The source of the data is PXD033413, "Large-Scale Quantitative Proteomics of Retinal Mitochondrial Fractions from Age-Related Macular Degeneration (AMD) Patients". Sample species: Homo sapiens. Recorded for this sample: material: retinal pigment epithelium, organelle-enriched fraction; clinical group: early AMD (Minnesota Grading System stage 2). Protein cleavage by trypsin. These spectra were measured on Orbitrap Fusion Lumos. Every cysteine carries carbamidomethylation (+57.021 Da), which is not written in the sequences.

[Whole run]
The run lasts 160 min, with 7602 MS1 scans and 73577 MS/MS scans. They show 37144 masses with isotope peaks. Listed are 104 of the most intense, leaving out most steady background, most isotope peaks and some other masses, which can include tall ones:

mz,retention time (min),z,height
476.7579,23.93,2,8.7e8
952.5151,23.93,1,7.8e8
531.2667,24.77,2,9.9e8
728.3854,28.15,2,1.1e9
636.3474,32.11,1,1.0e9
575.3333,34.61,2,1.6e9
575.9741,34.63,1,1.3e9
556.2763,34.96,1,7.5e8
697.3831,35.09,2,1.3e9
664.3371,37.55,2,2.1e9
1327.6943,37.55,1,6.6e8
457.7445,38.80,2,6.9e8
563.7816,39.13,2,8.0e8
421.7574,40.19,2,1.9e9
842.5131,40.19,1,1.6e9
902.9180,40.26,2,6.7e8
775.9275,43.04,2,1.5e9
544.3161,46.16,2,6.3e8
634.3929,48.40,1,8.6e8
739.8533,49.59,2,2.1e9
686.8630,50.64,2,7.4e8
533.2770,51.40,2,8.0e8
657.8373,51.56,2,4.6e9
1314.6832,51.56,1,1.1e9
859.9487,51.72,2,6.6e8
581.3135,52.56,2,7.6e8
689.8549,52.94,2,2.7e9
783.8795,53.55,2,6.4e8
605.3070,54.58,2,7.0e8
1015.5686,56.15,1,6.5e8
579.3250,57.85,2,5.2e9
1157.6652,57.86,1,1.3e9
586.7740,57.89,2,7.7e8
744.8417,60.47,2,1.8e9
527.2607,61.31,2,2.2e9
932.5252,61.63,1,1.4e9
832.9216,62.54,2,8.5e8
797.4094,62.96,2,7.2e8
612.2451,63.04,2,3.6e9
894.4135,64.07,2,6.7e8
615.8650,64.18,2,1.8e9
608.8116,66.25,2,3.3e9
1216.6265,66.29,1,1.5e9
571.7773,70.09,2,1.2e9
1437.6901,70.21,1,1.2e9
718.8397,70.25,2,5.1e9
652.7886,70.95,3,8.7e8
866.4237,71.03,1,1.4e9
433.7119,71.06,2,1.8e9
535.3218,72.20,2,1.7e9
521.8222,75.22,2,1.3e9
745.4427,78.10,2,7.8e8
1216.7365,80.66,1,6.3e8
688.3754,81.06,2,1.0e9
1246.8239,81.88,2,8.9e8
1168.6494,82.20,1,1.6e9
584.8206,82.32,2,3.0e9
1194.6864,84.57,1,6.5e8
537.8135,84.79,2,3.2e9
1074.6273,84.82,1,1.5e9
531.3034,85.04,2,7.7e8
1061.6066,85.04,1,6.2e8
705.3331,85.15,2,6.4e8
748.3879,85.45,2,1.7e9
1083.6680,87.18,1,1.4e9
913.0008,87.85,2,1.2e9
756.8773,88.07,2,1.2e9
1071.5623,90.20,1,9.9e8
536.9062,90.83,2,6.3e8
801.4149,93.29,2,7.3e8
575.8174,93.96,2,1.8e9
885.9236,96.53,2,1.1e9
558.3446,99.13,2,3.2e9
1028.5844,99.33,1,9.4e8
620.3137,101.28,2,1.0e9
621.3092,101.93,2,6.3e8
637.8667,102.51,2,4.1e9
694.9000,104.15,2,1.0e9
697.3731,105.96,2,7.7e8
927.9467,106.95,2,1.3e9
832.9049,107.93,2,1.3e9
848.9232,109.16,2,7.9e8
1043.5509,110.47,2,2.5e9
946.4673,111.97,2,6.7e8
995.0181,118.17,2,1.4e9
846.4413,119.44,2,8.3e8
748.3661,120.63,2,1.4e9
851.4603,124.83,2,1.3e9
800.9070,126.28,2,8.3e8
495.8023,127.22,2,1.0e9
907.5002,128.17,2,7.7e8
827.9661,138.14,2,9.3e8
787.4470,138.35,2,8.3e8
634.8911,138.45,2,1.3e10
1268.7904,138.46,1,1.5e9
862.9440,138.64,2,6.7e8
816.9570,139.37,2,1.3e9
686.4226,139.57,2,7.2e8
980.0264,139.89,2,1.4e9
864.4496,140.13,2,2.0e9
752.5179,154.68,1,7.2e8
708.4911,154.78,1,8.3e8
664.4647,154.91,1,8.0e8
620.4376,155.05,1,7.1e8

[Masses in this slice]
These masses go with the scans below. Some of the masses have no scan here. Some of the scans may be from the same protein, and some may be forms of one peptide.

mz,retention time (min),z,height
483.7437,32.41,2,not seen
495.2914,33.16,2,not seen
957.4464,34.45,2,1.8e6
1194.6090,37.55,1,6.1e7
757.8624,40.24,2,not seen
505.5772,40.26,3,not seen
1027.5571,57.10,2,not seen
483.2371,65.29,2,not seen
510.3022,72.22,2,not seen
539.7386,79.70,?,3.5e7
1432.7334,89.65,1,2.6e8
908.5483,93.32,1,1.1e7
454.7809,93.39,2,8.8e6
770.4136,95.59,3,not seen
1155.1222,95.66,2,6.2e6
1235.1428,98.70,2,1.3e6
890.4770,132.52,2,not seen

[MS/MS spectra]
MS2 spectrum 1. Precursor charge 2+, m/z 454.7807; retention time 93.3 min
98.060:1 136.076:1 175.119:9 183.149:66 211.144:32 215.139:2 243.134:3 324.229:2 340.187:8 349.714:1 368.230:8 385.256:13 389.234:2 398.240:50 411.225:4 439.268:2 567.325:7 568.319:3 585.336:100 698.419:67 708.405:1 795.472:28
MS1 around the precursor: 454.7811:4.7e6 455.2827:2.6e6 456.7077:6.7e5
Peak annotations:
| m/z | ion |
|---|---|
| 175.119 | y1+ |
| 183.149 | a2+ |
| 211.144 | b2+ |
| 215.139 | int. IE-CO |
| 243.134 | int. IE |
| 324.229 | b3+ |
| 340.187 | int. PIE |
| 349.714 | y6++ |
| 368.230 | y3-NH3+ |
| 385.256 | y3+ |
| 389.234 | y7-H2O++ |
| 398.240 | y7++ |
| 411.225 | int. PIEA |
| 439.268 | y4-NH3+ |
| 567.325 | y5-H2O+ |
| 585.336 | y5+ |
| 698.419 | y6+ |
| 795.472 | y7+ |
Proposed sequence: LPIEAPIR (99%)
Protein: Cytochrome c oxidase subunit 2 (MT-CO2, P00403)

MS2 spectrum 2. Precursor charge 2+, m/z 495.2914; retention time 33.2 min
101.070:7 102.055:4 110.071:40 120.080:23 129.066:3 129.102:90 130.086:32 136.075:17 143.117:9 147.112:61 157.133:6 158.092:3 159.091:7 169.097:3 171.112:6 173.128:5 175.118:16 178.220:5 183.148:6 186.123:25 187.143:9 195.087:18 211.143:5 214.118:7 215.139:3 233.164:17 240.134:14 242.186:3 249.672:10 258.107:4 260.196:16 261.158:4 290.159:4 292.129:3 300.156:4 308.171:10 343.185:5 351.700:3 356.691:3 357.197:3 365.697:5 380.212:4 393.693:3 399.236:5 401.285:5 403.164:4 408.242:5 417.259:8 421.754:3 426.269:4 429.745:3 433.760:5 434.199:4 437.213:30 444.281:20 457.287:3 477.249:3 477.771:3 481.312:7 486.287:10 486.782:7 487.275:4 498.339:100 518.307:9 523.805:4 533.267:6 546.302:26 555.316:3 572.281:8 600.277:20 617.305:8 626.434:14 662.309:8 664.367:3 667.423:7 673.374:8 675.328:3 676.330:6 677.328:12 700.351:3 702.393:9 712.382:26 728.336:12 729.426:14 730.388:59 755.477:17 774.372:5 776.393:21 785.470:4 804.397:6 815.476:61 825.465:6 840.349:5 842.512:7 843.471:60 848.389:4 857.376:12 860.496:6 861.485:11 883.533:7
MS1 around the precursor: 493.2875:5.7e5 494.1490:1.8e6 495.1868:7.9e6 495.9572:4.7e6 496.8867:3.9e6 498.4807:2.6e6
Peak annotations:
| m/z | ion |
|---|---|
| 102.055 | imm E |
| 120.080 | imm F |
| 129.102 | y1-H2O+ |
| 130.086 | y1-NH3+ |
| 147.112 | y1+ |
| 233.164 | a2+ |
| 242.186 | y2-H2O+ |
| 260.196 | y2+ |
| 261.158 | b2+ |
| 356.691 | b6-H2O++ |
| 365.697 | b6++ |
| 399.236 | int. IRE |
| 417.259 | b3+ |
| 421.754 | y7++ |
| 426.269 | y4-H2O+ |
| 444.281 | y4+ |
| 486.287 | p-H2O++ |
| 486.782 | p-NH3++ |
| 518.307 | a4+ |
| 546.302 | b4+ |
| 555.316 | y5-H2O+ |
| 702.393 | a6+ |
| 712.382 | b6-H2O+ |
| 729.426 | y6+ |
| 730.388 | b6+ |
| 815.476 | a7+ |
| 825.465 | b7-H2O+ |
| 842.512 | y7+ |
| 843.471 | b7+ |
Proposed sequence: FIREPSLK (99%)
Protein: Alpha-1,3/1,6-mannosyltransferase ALG2 (ALG2, Q9H553)
Probably mixed in: HGIEYQEKPLLR, 3+, precursor 494.94. Ions: y1+ 175.118, b2+ 195.087, b3+ 308.171, y3+ 401.285, b4+ 437.213, y4+ 498.339, b5+ 600.277, y5+ 626.434, b6+ 728.336, y6+ 755.477, b7+ 857.376, y7+ 883.533

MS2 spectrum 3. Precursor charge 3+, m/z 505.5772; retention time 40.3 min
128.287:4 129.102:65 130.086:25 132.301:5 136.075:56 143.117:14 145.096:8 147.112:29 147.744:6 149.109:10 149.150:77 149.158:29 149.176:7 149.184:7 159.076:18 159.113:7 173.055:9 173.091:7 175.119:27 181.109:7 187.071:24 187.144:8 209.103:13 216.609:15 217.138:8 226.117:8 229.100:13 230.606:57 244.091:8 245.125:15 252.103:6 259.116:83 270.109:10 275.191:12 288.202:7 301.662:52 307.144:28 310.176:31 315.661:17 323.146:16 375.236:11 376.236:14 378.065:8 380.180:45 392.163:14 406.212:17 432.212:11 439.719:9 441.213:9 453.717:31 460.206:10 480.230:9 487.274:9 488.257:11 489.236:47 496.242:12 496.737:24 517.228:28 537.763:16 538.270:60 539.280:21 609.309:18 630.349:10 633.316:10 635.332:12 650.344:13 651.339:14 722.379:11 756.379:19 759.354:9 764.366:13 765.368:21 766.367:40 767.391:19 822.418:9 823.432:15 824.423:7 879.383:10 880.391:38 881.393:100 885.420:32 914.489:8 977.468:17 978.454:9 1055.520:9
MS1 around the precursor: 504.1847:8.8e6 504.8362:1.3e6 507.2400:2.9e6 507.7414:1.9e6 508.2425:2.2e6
Peak annotations:
| m/z | ion |
|---|---|
| 129.102 | y1-H2O+ |
| 130.086 | y1-NH3+ |
| 136.075 | imm Y |
| 147.112 | y1+ |
| 181.109 | a2+ |
| 209.103 | b2+ |
| 229.100 | int. PM |
| 230.606 | b5++ |
| 259.116 | b6++ |
| 310.176 | y2+ |
| 315.661 | b7++ |
| 323.146 | b4+ |
| 380.180 | b8++ |
| 392.163 | int. PMY |
| 432.212 | a5+ |
| 441.213 | y3+ |
| 453.717 | b9++ |
| 460.206 | b5+ |
| 480.230 | b10-H2O++ |
| 489.236 | b10++ |
| 517.228 | b6+ |
| 537.763 | b11++ |
| 538.270 | y4+ |
| 609.309 | y5+ |
| 756.379 | y6+ |
| 759.354 | b8+ |
| 885.420 | y7+ |
| 977.468 | b10+ |
| 1055.520 | y9+ |
Proposed sequence: HAGGHGIEFAPMYK (99%)
Protein: Discoidin domain-containing receptor 2 (DDR2, Q16832)

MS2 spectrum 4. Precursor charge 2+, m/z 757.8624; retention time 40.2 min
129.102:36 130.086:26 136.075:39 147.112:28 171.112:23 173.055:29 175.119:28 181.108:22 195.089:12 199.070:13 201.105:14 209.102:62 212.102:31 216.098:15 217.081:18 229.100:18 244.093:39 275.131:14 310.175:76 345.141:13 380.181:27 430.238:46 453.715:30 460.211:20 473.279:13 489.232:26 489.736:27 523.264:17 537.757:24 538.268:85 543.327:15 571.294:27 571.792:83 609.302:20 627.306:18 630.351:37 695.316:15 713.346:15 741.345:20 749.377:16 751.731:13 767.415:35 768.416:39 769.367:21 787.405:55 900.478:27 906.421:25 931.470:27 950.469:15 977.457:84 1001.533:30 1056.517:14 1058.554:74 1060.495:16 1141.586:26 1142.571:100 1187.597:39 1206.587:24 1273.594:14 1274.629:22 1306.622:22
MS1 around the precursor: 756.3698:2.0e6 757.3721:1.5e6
The same neutral mass as scan 3, in a different charge state and at about the same time. Recurring here: that scan's b9++, b10+, b10++, b11++, y1+, y2+, y4+ and y5+.
Peak annotations:
| m/z | ion |
|---|---|
| 129.102 | y1-H2O+ |
| 130.086 | y1-NH3+ |
| 136.075 | imm Y |
| 147.112 | y1+ |
| 181.108 | a2+ |
| 209.102 | b2+ |
| 310.175 | y2+ |
| 380.181 | b8++ |
| 453.715 | b9++ |
| 489.232 | b10++ |
| 489.736 | b10++ 13C |
| 537.757 | b11++ |
| 538.268 | y4+ |
| 609.302 | y5+ |
| 741.345 | b8-H2O+ |
| 906.421 | b9+ |
| 977.457 | b10+ |
| 1306.622 | y12+ |
Proposed sequence: HAGGHGIEFAPMYK (99%)
Protein: Discoidin domain-containing receptor 2 (DDR2, Q16832)

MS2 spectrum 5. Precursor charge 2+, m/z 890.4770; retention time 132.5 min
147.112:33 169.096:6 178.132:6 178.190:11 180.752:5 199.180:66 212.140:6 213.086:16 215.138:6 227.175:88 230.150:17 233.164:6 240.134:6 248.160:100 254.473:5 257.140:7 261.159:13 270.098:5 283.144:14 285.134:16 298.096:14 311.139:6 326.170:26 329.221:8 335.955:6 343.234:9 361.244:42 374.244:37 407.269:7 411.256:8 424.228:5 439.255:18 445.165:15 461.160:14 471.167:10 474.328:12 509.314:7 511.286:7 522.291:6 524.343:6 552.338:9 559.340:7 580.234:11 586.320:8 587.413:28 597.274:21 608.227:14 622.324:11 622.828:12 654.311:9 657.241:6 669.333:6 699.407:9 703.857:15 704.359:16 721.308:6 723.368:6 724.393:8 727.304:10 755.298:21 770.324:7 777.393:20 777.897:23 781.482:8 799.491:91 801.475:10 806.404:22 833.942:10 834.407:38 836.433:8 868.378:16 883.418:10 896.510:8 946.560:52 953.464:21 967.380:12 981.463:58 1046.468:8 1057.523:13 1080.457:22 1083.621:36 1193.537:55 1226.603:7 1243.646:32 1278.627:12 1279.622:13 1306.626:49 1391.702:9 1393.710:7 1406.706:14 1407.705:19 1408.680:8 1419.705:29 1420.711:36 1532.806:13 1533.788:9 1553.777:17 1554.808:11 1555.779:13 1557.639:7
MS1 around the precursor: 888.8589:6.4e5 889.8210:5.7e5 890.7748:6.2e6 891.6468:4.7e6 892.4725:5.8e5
Peak annotations:
| m/z | ion |
|---|---|
| 147.112 | y1+ |
| 199.180 | a2+ |
| 213.086 | int. PD |
| 215.138 | int. LT |
| 227.175 | b2+ |
| 230.150 | y2-H2O+ |
| 233.164 | int. LF-CO |
| 248.160 | y2+ |
| 257.140 | int. HF-CO |
| 261.159 | int. LF |
| 283.144 | int. FY-CO |
| 285.134 | int. HF |
| 298.096 | int. CH |
| 311.139 | int. FY |
| 326.170 | int. PDL |
| 343.234 | y3-H2O+ |
| 361.244 | y3+ |
| 374.244 | b3+ |
| 439.255 | int. PDLL |
| 445.165 | int. CHF |
| 461.160 | int. YCH |
| 471.167 | int. FYC |
| 474.328 | y4+ |
| 552.338 | int. PDLLL |
| 587.413 | y5+ |
| 597.274 | b9++ |
| 608.227 | int. FYCH |
| 622.324 | y10++ |
| 622.828 | y10++ 13C |
| 703.857 | y11++ |
| 704.359 | y11++ 13C |
| 777.393 | y12++ |
| 777.897 | y12++ 13C |
| 781.482 | y7-H2O+ |
| 799.491 | y7+ |
| 833.942 | y13++ |
| 946.560 | y8+ |
| 953.464 | a7+ |
| 981.463 | b7+ |
| 1083.621 | y9+ |
| 1193.537 | b9+ |
| 1243.646 | y10+ |
| 1278.627 | a10+ |
| 1279.622 | a10+ 13C |
| 1306.626 | b10+ |
| 1406.706 | y11+ |
| 1407.705 | y11+ 13C |
| 1419.705 | b11+ |
| 1420.711 | b11+ 13C |
| 1532.806 | b12+ |
| 1553.777 | y12+ |
Proposed sequence: ILFYCHFPDLLLTK (99%)
Protein: Alpha-1,3/1,6-mannosyltransferase ALG2 (ALG2, Q9H553)

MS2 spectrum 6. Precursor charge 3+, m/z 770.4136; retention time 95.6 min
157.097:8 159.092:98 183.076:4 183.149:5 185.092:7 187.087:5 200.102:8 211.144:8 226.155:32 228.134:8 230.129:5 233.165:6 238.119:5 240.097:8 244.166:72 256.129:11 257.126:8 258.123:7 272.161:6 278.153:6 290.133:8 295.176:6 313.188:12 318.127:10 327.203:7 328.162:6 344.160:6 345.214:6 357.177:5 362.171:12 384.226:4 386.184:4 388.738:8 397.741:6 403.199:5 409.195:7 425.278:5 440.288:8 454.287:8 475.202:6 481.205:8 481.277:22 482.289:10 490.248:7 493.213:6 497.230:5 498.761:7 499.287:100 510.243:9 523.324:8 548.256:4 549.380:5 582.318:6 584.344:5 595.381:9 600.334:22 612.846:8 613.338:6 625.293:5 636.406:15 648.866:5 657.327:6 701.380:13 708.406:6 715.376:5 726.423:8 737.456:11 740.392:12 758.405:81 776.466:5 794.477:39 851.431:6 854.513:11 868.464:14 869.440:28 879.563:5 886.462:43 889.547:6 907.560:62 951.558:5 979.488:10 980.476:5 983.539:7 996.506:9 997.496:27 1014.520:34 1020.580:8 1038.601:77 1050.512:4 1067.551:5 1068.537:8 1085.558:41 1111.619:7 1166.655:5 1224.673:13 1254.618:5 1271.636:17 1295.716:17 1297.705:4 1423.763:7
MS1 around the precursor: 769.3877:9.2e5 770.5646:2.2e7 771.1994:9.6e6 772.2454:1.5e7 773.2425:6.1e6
Peak annotations:
| m/z | ion |
|---|---|
| 157.097 | b3++ |
| 159.092 | imm W |
| 183.149 | int. PL-CO |
| 185.092 | b2+ |
| 200.102 | int. AQ |
| 211.144 | int. PL |
| 226.155 | y2-H2O+ |
| 230.129 | int. WA-CO |
| 238.119 | int. TPG-H2O |
| 244.166 | y2+ |
| 256.129 | int. TPG |
| 257.126 | int. QQ |
| 258.123 | int. WA |
| 272.161 | int. LTG |
| 290.133 | int. MW-CO |
| 295.176 | b3-H2O+ |
| 313.188 | b3+ |
| 318.127 | int. MW |
| 327.203 | y3-H2O+ |
| 328.162 | int. AQQ |
| 345.214 | y3+ |
| 357.177 | int. GTTP |
| 384.226 | y4-H2O+ |
| 386.184 | int. WAQ |
| 388.738 | b8-H2O++ |
| 397.741 | b8++ |
| 403.199 | int. TGLM |
| 425.278 | int. PLLT |
| 454.287 | b9++ |
| 481.277 | y5-H2O+ |
| 498.761 | y10-H2O++ |
| 499.287 | y5+ |
| 523.324 | b5+ |
| 582.318 | y6-H2O+ |
| 595.381 | int. PLLTGL |
| 600.334 | y6+ |
| 612.846 | b11++ |
| 636.406 | b6+ |
| 701.380 | y7+ |
| 737.456 | b7+ |
| 740.392 | y8-H2O+ |
| 758.405 | y8+ |
| 776.466 | b8-H2O+ |
| 794.477 | b8+ |
| 869.440 | y9-NH3+ |
| 879.563 | a9+ |
| 886.462 | y9+ |
| 889.547 | b9-H2O+ |
| 907.560 | b9+ |
| 996.506 | y10-H2O+ |
| 997.496 | y10-NH3+ |
| 1014.520 | y10+ |
| 1020.580 | b10-H2O+ |
| 1038.601 | b10+ |
| 1067.551 | y11-H2O+ |
| 1068.537 | y11-NH3+ |
| 1085.558 | y11+ |
| 1224.673 | b11+ |
| 1254.618 | y12-NH3+ |
| 1271.636 | y12+ |
| 1295.716 | b12+ |
| 1423.763 | b13+ |
Proposed sequence: SPKPLLTGLMWAQQGTTPGTPK (99%)
Protein: Mannosyl-oligosaccharide glucosidase (MOGS, Q13724)

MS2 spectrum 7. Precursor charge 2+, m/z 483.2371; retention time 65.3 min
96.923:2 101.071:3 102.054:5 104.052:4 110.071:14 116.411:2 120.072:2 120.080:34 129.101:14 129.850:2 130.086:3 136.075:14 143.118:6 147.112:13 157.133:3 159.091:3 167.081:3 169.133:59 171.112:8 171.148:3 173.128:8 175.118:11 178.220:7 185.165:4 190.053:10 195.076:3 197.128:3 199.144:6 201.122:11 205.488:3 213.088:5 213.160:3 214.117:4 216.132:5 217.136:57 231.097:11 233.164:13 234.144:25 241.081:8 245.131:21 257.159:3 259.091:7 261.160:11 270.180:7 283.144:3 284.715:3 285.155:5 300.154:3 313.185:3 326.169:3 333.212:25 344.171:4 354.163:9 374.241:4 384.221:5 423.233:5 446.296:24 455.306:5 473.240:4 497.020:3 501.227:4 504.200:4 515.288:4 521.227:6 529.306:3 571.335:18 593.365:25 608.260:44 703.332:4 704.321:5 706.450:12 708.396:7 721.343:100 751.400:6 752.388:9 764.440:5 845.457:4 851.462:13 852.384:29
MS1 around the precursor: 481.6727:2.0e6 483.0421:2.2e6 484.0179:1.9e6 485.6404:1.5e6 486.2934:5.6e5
Peak annotations:
| m/z | ion |
|---|---|
| 104.052 | imm M |
| 159.091 | imm W |
| 175.118 | y1+ |
| 217.136 | a2+ |
| 245.131 | b2+ |
| 344.171 | y2-NH3+ |
| 504.200 | y3-NH3+ |
| 521.227 | y3+ |
| 608.260 | y4+ |
| 703.332 | y5-H2O+ |
| 704.321 | y5-NH3+ |
| 721.343 | y5+ |
| 852.384 | y6+ |
Proposed sequence: LMLSCWR (99%)
Protein: Discoidin domain-containing receptor 2 (DDR2, Q16832)

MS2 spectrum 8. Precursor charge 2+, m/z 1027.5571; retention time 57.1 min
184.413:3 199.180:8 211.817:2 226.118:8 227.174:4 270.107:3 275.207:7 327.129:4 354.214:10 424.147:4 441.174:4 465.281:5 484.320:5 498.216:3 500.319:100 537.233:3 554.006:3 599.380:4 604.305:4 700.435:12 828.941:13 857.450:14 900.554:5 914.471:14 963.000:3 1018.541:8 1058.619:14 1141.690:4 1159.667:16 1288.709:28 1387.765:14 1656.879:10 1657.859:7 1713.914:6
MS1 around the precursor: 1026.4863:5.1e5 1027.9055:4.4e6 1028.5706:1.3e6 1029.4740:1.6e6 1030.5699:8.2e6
Peak annotations:
| m/z | ion |
|---|---|
| 199.180 | a2+ |
| 226.118 | int. PQ |
| 227.174 | b2+ |
| 270.107 | int. PGD |
| 275.207 | y2+ |
| 327.129 | int. GPGD |
| 354.214 | int. PQK |
| 498.216 | int. PGDVE |
| 500.319 | y4+ |
| 599.380 | y5+ |
| 700.435 | y6+ |
| 828.941 | y16++ |
| 857.450 | y17++ |
| 900.554 | y8+ |
| 914.471 | y18++ |
| 1018.541 | p-H2O++ |
| 1058.619 | y10+ |
| 1159.667 | y11+ |
| 1288.709 | y12+ |
| 1387.765 | y13+ |
| 1656.879 | y16+ |
| 1713.914 | y17+ |
Proposed sequence: LLNGPGDVETGTSITVPQKK (99%)
Protein: Putative divalent cation/proton antiporter TMEM165 (TMEM165, Q9HC07)

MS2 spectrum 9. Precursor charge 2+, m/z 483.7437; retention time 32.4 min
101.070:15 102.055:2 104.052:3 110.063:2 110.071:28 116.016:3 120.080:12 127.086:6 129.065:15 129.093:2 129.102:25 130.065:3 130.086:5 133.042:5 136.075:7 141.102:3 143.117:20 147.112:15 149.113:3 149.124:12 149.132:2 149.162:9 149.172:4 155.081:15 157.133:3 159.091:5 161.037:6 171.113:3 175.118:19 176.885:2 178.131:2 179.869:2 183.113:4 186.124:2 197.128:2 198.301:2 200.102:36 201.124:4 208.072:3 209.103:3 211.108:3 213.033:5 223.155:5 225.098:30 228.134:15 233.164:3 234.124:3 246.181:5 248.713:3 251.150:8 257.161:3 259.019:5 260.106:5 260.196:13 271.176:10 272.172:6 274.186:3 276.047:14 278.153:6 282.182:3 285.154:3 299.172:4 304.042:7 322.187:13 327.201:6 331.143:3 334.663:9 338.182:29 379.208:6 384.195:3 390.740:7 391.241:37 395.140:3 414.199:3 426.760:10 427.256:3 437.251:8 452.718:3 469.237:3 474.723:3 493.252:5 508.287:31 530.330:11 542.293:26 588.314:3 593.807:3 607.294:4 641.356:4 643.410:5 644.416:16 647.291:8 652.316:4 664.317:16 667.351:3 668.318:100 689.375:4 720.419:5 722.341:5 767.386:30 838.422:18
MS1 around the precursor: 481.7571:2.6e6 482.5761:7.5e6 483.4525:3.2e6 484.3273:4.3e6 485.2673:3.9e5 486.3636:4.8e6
Peak annotations:
| m/z | ion |
|---|---|
| 101.070 | a2+ |
| 129.065 | b2+ |
| 133.042 | imm C(cam) |
| 136.075 | imm Y |
| 175.118 | y1+ |
| 200.102 | b3+ |
| 257.161 | y2-NH3+ |
| 271.176 | a4+ |
| 274.186 | y2+ |
| 299.172 | b4+ |
| 331.143 | int. AVC |
| 334.663 | y5++ |
| 384.195 | y6++ |
| 395.140 | int. CAY |
| 437.251 | y3+ |
| 508.287 | y4+ |
| 668.318 | y5+ |
| 767.386 | y6+ |
| 838.422 | y7+ |
Proposed sequence: GAAVCAYVR (99%)
Protein: Alpha-1,3/1,6-mannosyltransferase ALG2 (ALG2, Q9H553)

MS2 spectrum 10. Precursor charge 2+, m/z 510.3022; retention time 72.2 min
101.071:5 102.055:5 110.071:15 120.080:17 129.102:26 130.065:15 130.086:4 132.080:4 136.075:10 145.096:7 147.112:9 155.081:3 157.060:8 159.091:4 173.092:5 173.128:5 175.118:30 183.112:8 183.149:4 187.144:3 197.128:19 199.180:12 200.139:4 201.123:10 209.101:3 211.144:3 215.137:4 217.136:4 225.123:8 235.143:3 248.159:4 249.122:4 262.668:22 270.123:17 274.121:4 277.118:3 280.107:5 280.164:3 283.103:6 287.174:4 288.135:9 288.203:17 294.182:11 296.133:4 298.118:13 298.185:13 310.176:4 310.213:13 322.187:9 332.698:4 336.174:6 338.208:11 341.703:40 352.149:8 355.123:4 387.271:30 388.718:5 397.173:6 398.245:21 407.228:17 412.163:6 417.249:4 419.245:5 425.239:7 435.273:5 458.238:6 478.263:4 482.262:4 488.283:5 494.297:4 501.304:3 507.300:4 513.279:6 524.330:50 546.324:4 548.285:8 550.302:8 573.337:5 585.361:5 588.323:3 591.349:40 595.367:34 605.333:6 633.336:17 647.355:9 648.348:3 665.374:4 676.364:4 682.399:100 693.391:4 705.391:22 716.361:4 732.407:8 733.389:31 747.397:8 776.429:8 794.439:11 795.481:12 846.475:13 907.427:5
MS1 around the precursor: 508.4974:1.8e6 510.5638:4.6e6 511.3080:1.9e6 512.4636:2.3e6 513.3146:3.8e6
Peak annotations:
| m/z | ion |
|---|---|
| 101.071 | imm Q |
| 110.071 | imm H |
| 173.128 | int. IS-CO |
| 175.118 | y1+ |
| 183.112 | int. IS-H2O |
| 197.128 | a2+ |
| 201.123 | int. IS |
| 209.101 | int. AH |
| 225.123 | b2+ |
| 262.668 | y4++ |
| 288.203 | y2+ |
| 296.133 | int. SAH |
| 298.185 | y5++ |
| 310.213 | a3+ |
| 332.698 | y6-H2O++ |
| 338.208 | b3+ |
| 341.703 | y6++ |
| 387.271 | y3+ |
| 398.245 | y7++ |
| 407.228 | b4-H2O+ |
| 425.239 | b4+ |
| 478.263 | b5-H2O+ |
| 507.300 | y4-NH3+ |
| 524.330 | y4+ |
| 595.367 | y5+ |
| 633.336 | b6+ |
| 665.374 | y6-NH3+ |
| 682.399 | y6+ |
| 732.407 | b7+ |
| 795.481 | y7+ |
Proposed sequence: [Gln->pyro-Glu]-QLISAHVLR (99%)
Protein: E3 ubiquitin-protein ligase UBR4 (UBR4, Q5T4S7)

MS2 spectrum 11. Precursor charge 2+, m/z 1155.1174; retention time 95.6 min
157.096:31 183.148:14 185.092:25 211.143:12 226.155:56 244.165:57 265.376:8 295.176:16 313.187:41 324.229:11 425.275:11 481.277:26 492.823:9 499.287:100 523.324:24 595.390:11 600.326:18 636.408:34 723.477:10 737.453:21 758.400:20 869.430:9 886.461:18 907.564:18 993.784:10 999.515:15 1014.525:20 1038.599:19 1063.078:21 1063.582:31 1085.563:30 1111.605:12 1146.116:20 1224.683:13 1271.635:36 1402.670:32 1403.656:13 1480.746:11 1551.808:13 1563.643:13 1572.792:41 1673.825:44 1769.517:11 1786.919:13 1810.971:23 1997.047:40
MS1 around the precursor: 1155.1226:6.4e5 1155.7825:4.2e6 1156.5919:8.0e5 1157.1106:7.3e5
Same neutral mass as scan 6, at another charge and at about the same time. The peaks in common include scan 6's y2+, y5+, y6+, y8+, y9+, y10+, y11+ and y12+.
Peak annotations:
| m/z | ion |
|---|---|
| 157.096 | a2+ |
| 183.148 | int. PL-CO |
| 185.092 | b2+ |
| 211.143 | int. PL |
| 226.155 | y2-H2O+ |
| 244.165 | y2+ |
| 295.176 | b3-H2O+ |
| 313.187 | b3+ |
| 324.229 | int. PLL |
| 425.275 | int. PLLT |
| 481.277 | y5-H2O+ |
| 499.287 | y5+ |
| 523.324 | b5+ |
| 600.326 | y6+ |
| 636.408 | b6+ |
| 737.453 | b7+ |
| 758.400 | y8+ |
| 869.430 | y9-NH3+ |
| 886.461 | y9+ |
| 907.564 | b9+ |
| 1014.525 | y10+ |
| 1038.599 | b10+ |
| 1063.078 | y20++ |
| 1063.582 | y20++ 13C |
| 1085.563 | y11+ |
| 1111.605 | y21++ |
| 1146.116 | p-H2O++ |
| 1224.683 | b11+ |
| 1271.635 | y12+ |
| 1402.670 | y13+ |
| 1572.792 | y15+ |
| 1673.825 | y16+ |
| 1786.919 | y17+ |
| 1810.971 | b17+ |
| 1997.047 | y19+ |
Proposed sequence: SPKPLLTGLMWAQQGTTPGTPK (99%)
Protein: Mannosyl-oligosaccharide glucosidase (MOGS, Q13724)

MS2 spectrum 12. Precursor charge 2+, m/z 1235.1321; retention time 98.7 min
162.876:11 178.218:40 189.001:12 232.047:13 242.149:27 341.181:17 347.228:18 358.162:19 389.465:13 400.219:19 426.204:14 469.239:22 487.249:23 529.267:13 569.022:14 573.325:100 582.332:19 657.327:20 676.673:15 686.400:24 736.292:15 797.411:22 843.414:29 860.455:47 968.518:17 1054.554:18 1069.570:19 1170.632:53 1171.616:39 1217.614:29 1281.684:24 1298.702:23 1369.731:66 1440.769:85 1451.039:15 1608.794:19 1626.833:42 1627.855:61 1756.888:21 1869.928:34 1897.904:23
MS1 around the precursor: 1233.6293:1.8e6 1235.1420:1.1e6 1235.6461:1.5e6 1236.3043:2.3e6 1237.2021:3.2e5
Peak annotations:
| m/z | ion |
|---|---|
| 242.149 | int. LQ |
| 347.228 | y3+ |
| 400.219 | b4+ |
| 469.239 | b5-H2O+ |
| 487.249 | b5+ |
| 573.325 | y5+ |
| 582.332 | b6-H2O+ |
| 686.400 | y6+ |
| 843.414 | b8+ |
| 1069.570 | y10+ |
| 1170.632 | y11+ |
| 1281.684 | y12-NH3+ |
| 1298.702 | y12+ |
| 1369.731 | y13+ |
| 1440.769 | y14+ |
| 1626.833 | y15+ |
| 1869.928 | y17+ |
Proposed sequence: SALQSINEWAAQTTD[Dehydrated]GKLPEVTK (55%); or SALQSINEWAAQTT[Dehydrated]DGKLPEVTK (25%)
Protein: Serpin H1 (SERPINH1, P50454), if the peptide is right

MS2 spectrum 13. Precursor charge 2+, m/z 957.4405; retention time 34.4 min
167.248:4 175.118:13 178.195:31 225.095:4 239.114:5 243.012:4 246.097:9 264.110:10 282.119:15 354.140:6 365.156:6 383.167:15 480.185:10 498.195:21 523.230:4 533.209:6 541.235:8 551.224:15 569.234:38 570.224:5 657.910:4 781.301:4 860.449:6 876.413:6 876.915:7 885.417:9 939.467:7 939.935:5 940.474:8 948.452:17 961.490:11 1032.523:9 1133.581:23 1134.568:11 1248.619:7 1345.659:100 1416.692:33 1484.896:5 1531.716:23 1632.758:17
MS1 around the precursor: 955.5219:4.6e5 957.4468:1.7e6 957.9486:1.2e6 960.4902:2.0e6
Peak annotations:
| m/z | ion |
|---|---|
| 175.118 | y1+ |
| 239.114 | int. HT |
| 264.110 | b3-H2O+ |
| 282.119 | b3+ |
| 354.140 | int. HTD |
| 365.156 | b4-H2O+ |
| 383.167 | b4+ |
| 480.185 | b5-H2O+ |
| 498.195 | b5+ |
| 541.235 | a6+ |
| 551.224 | b6-H2O+ |
| 569.234 | b6+ |
| 781.301 | b8+ |
| 860.449 | y7+ |
| 876.413 | y16-H2O++ |
| 876.915 | y16-NH3++ |
| 885.417 | y16++ |
| 948.452 | p-H2O++ |
| 961.490 | y8+ |
| 1032.523 | y9+ |
| 1133.581 | y10+ |
| 1248.619 | y11+ |
| 1345.659 | y12+ |
| 1416.692 | y13+ |
| 1531.716 | y14+ |
| 1632.758 | y15+ |
Proposed sequence: GSHTDAPDTATGNCLLQR (99%)
Protein: Rabankyrin-5 (ANKFY1, Q9P2R3)

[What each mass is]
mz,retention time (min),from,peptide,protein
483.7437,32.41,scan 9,GAAVCAYVR,ALG2
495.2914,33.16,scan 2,FIREPSLK,ALG2
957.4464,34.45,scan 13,GSHTDAPDTATGNCLLQR,ANKFY1
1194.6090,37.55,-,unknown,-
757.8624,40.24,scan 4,HAGGHGIEFAPMYK,DDR2
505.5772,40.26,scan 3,HAGGHGIEFAPMYK,DDR2
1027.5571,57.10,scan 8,LLNGPGDVETGTSITVPQKK,TMEM165
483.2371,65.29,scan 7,LMLSCWR,DDR2
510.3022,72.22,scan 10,[Gln->pyro-Glu]-QLISAHVLR,UBR4
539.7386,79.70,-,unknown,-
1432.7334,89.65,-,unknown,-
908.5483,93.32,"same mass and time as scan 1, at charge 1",LPIEAPIR,MT-CO2
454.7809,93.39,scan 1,LPIEAPIR,MT-CO2
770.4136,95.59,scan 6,SPKPLLTGLMWAQQGTTPGTPK,MOGS
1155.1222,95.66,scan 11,SPKPLLTGLMWAQQGTTPGTPK,MOGS
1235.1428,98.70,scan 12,SALQSINEWAAQTTD[Dehydrated]GKLPEVTK (uncertain),"SERPINH1, if the peptide is right"
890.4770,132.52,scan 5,ILFYCHFPDLLLTK,ALG2

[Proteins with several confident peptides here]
- Scans 2, 5 and 9: 3 peptides of Alpha-1,3/1,6-mannosyltransferase ALG2 (ALG2, Q9H553). These scans cover residues 85-93, 133-146 and 376-383 of its 416 residues.
- Scans 3, 4 and 7: 2 peptides of Discoidin domain-containing receptor 2 (DDR2, Q16832). These scans cover residues 106-119 and 827-833 of its 855 residues.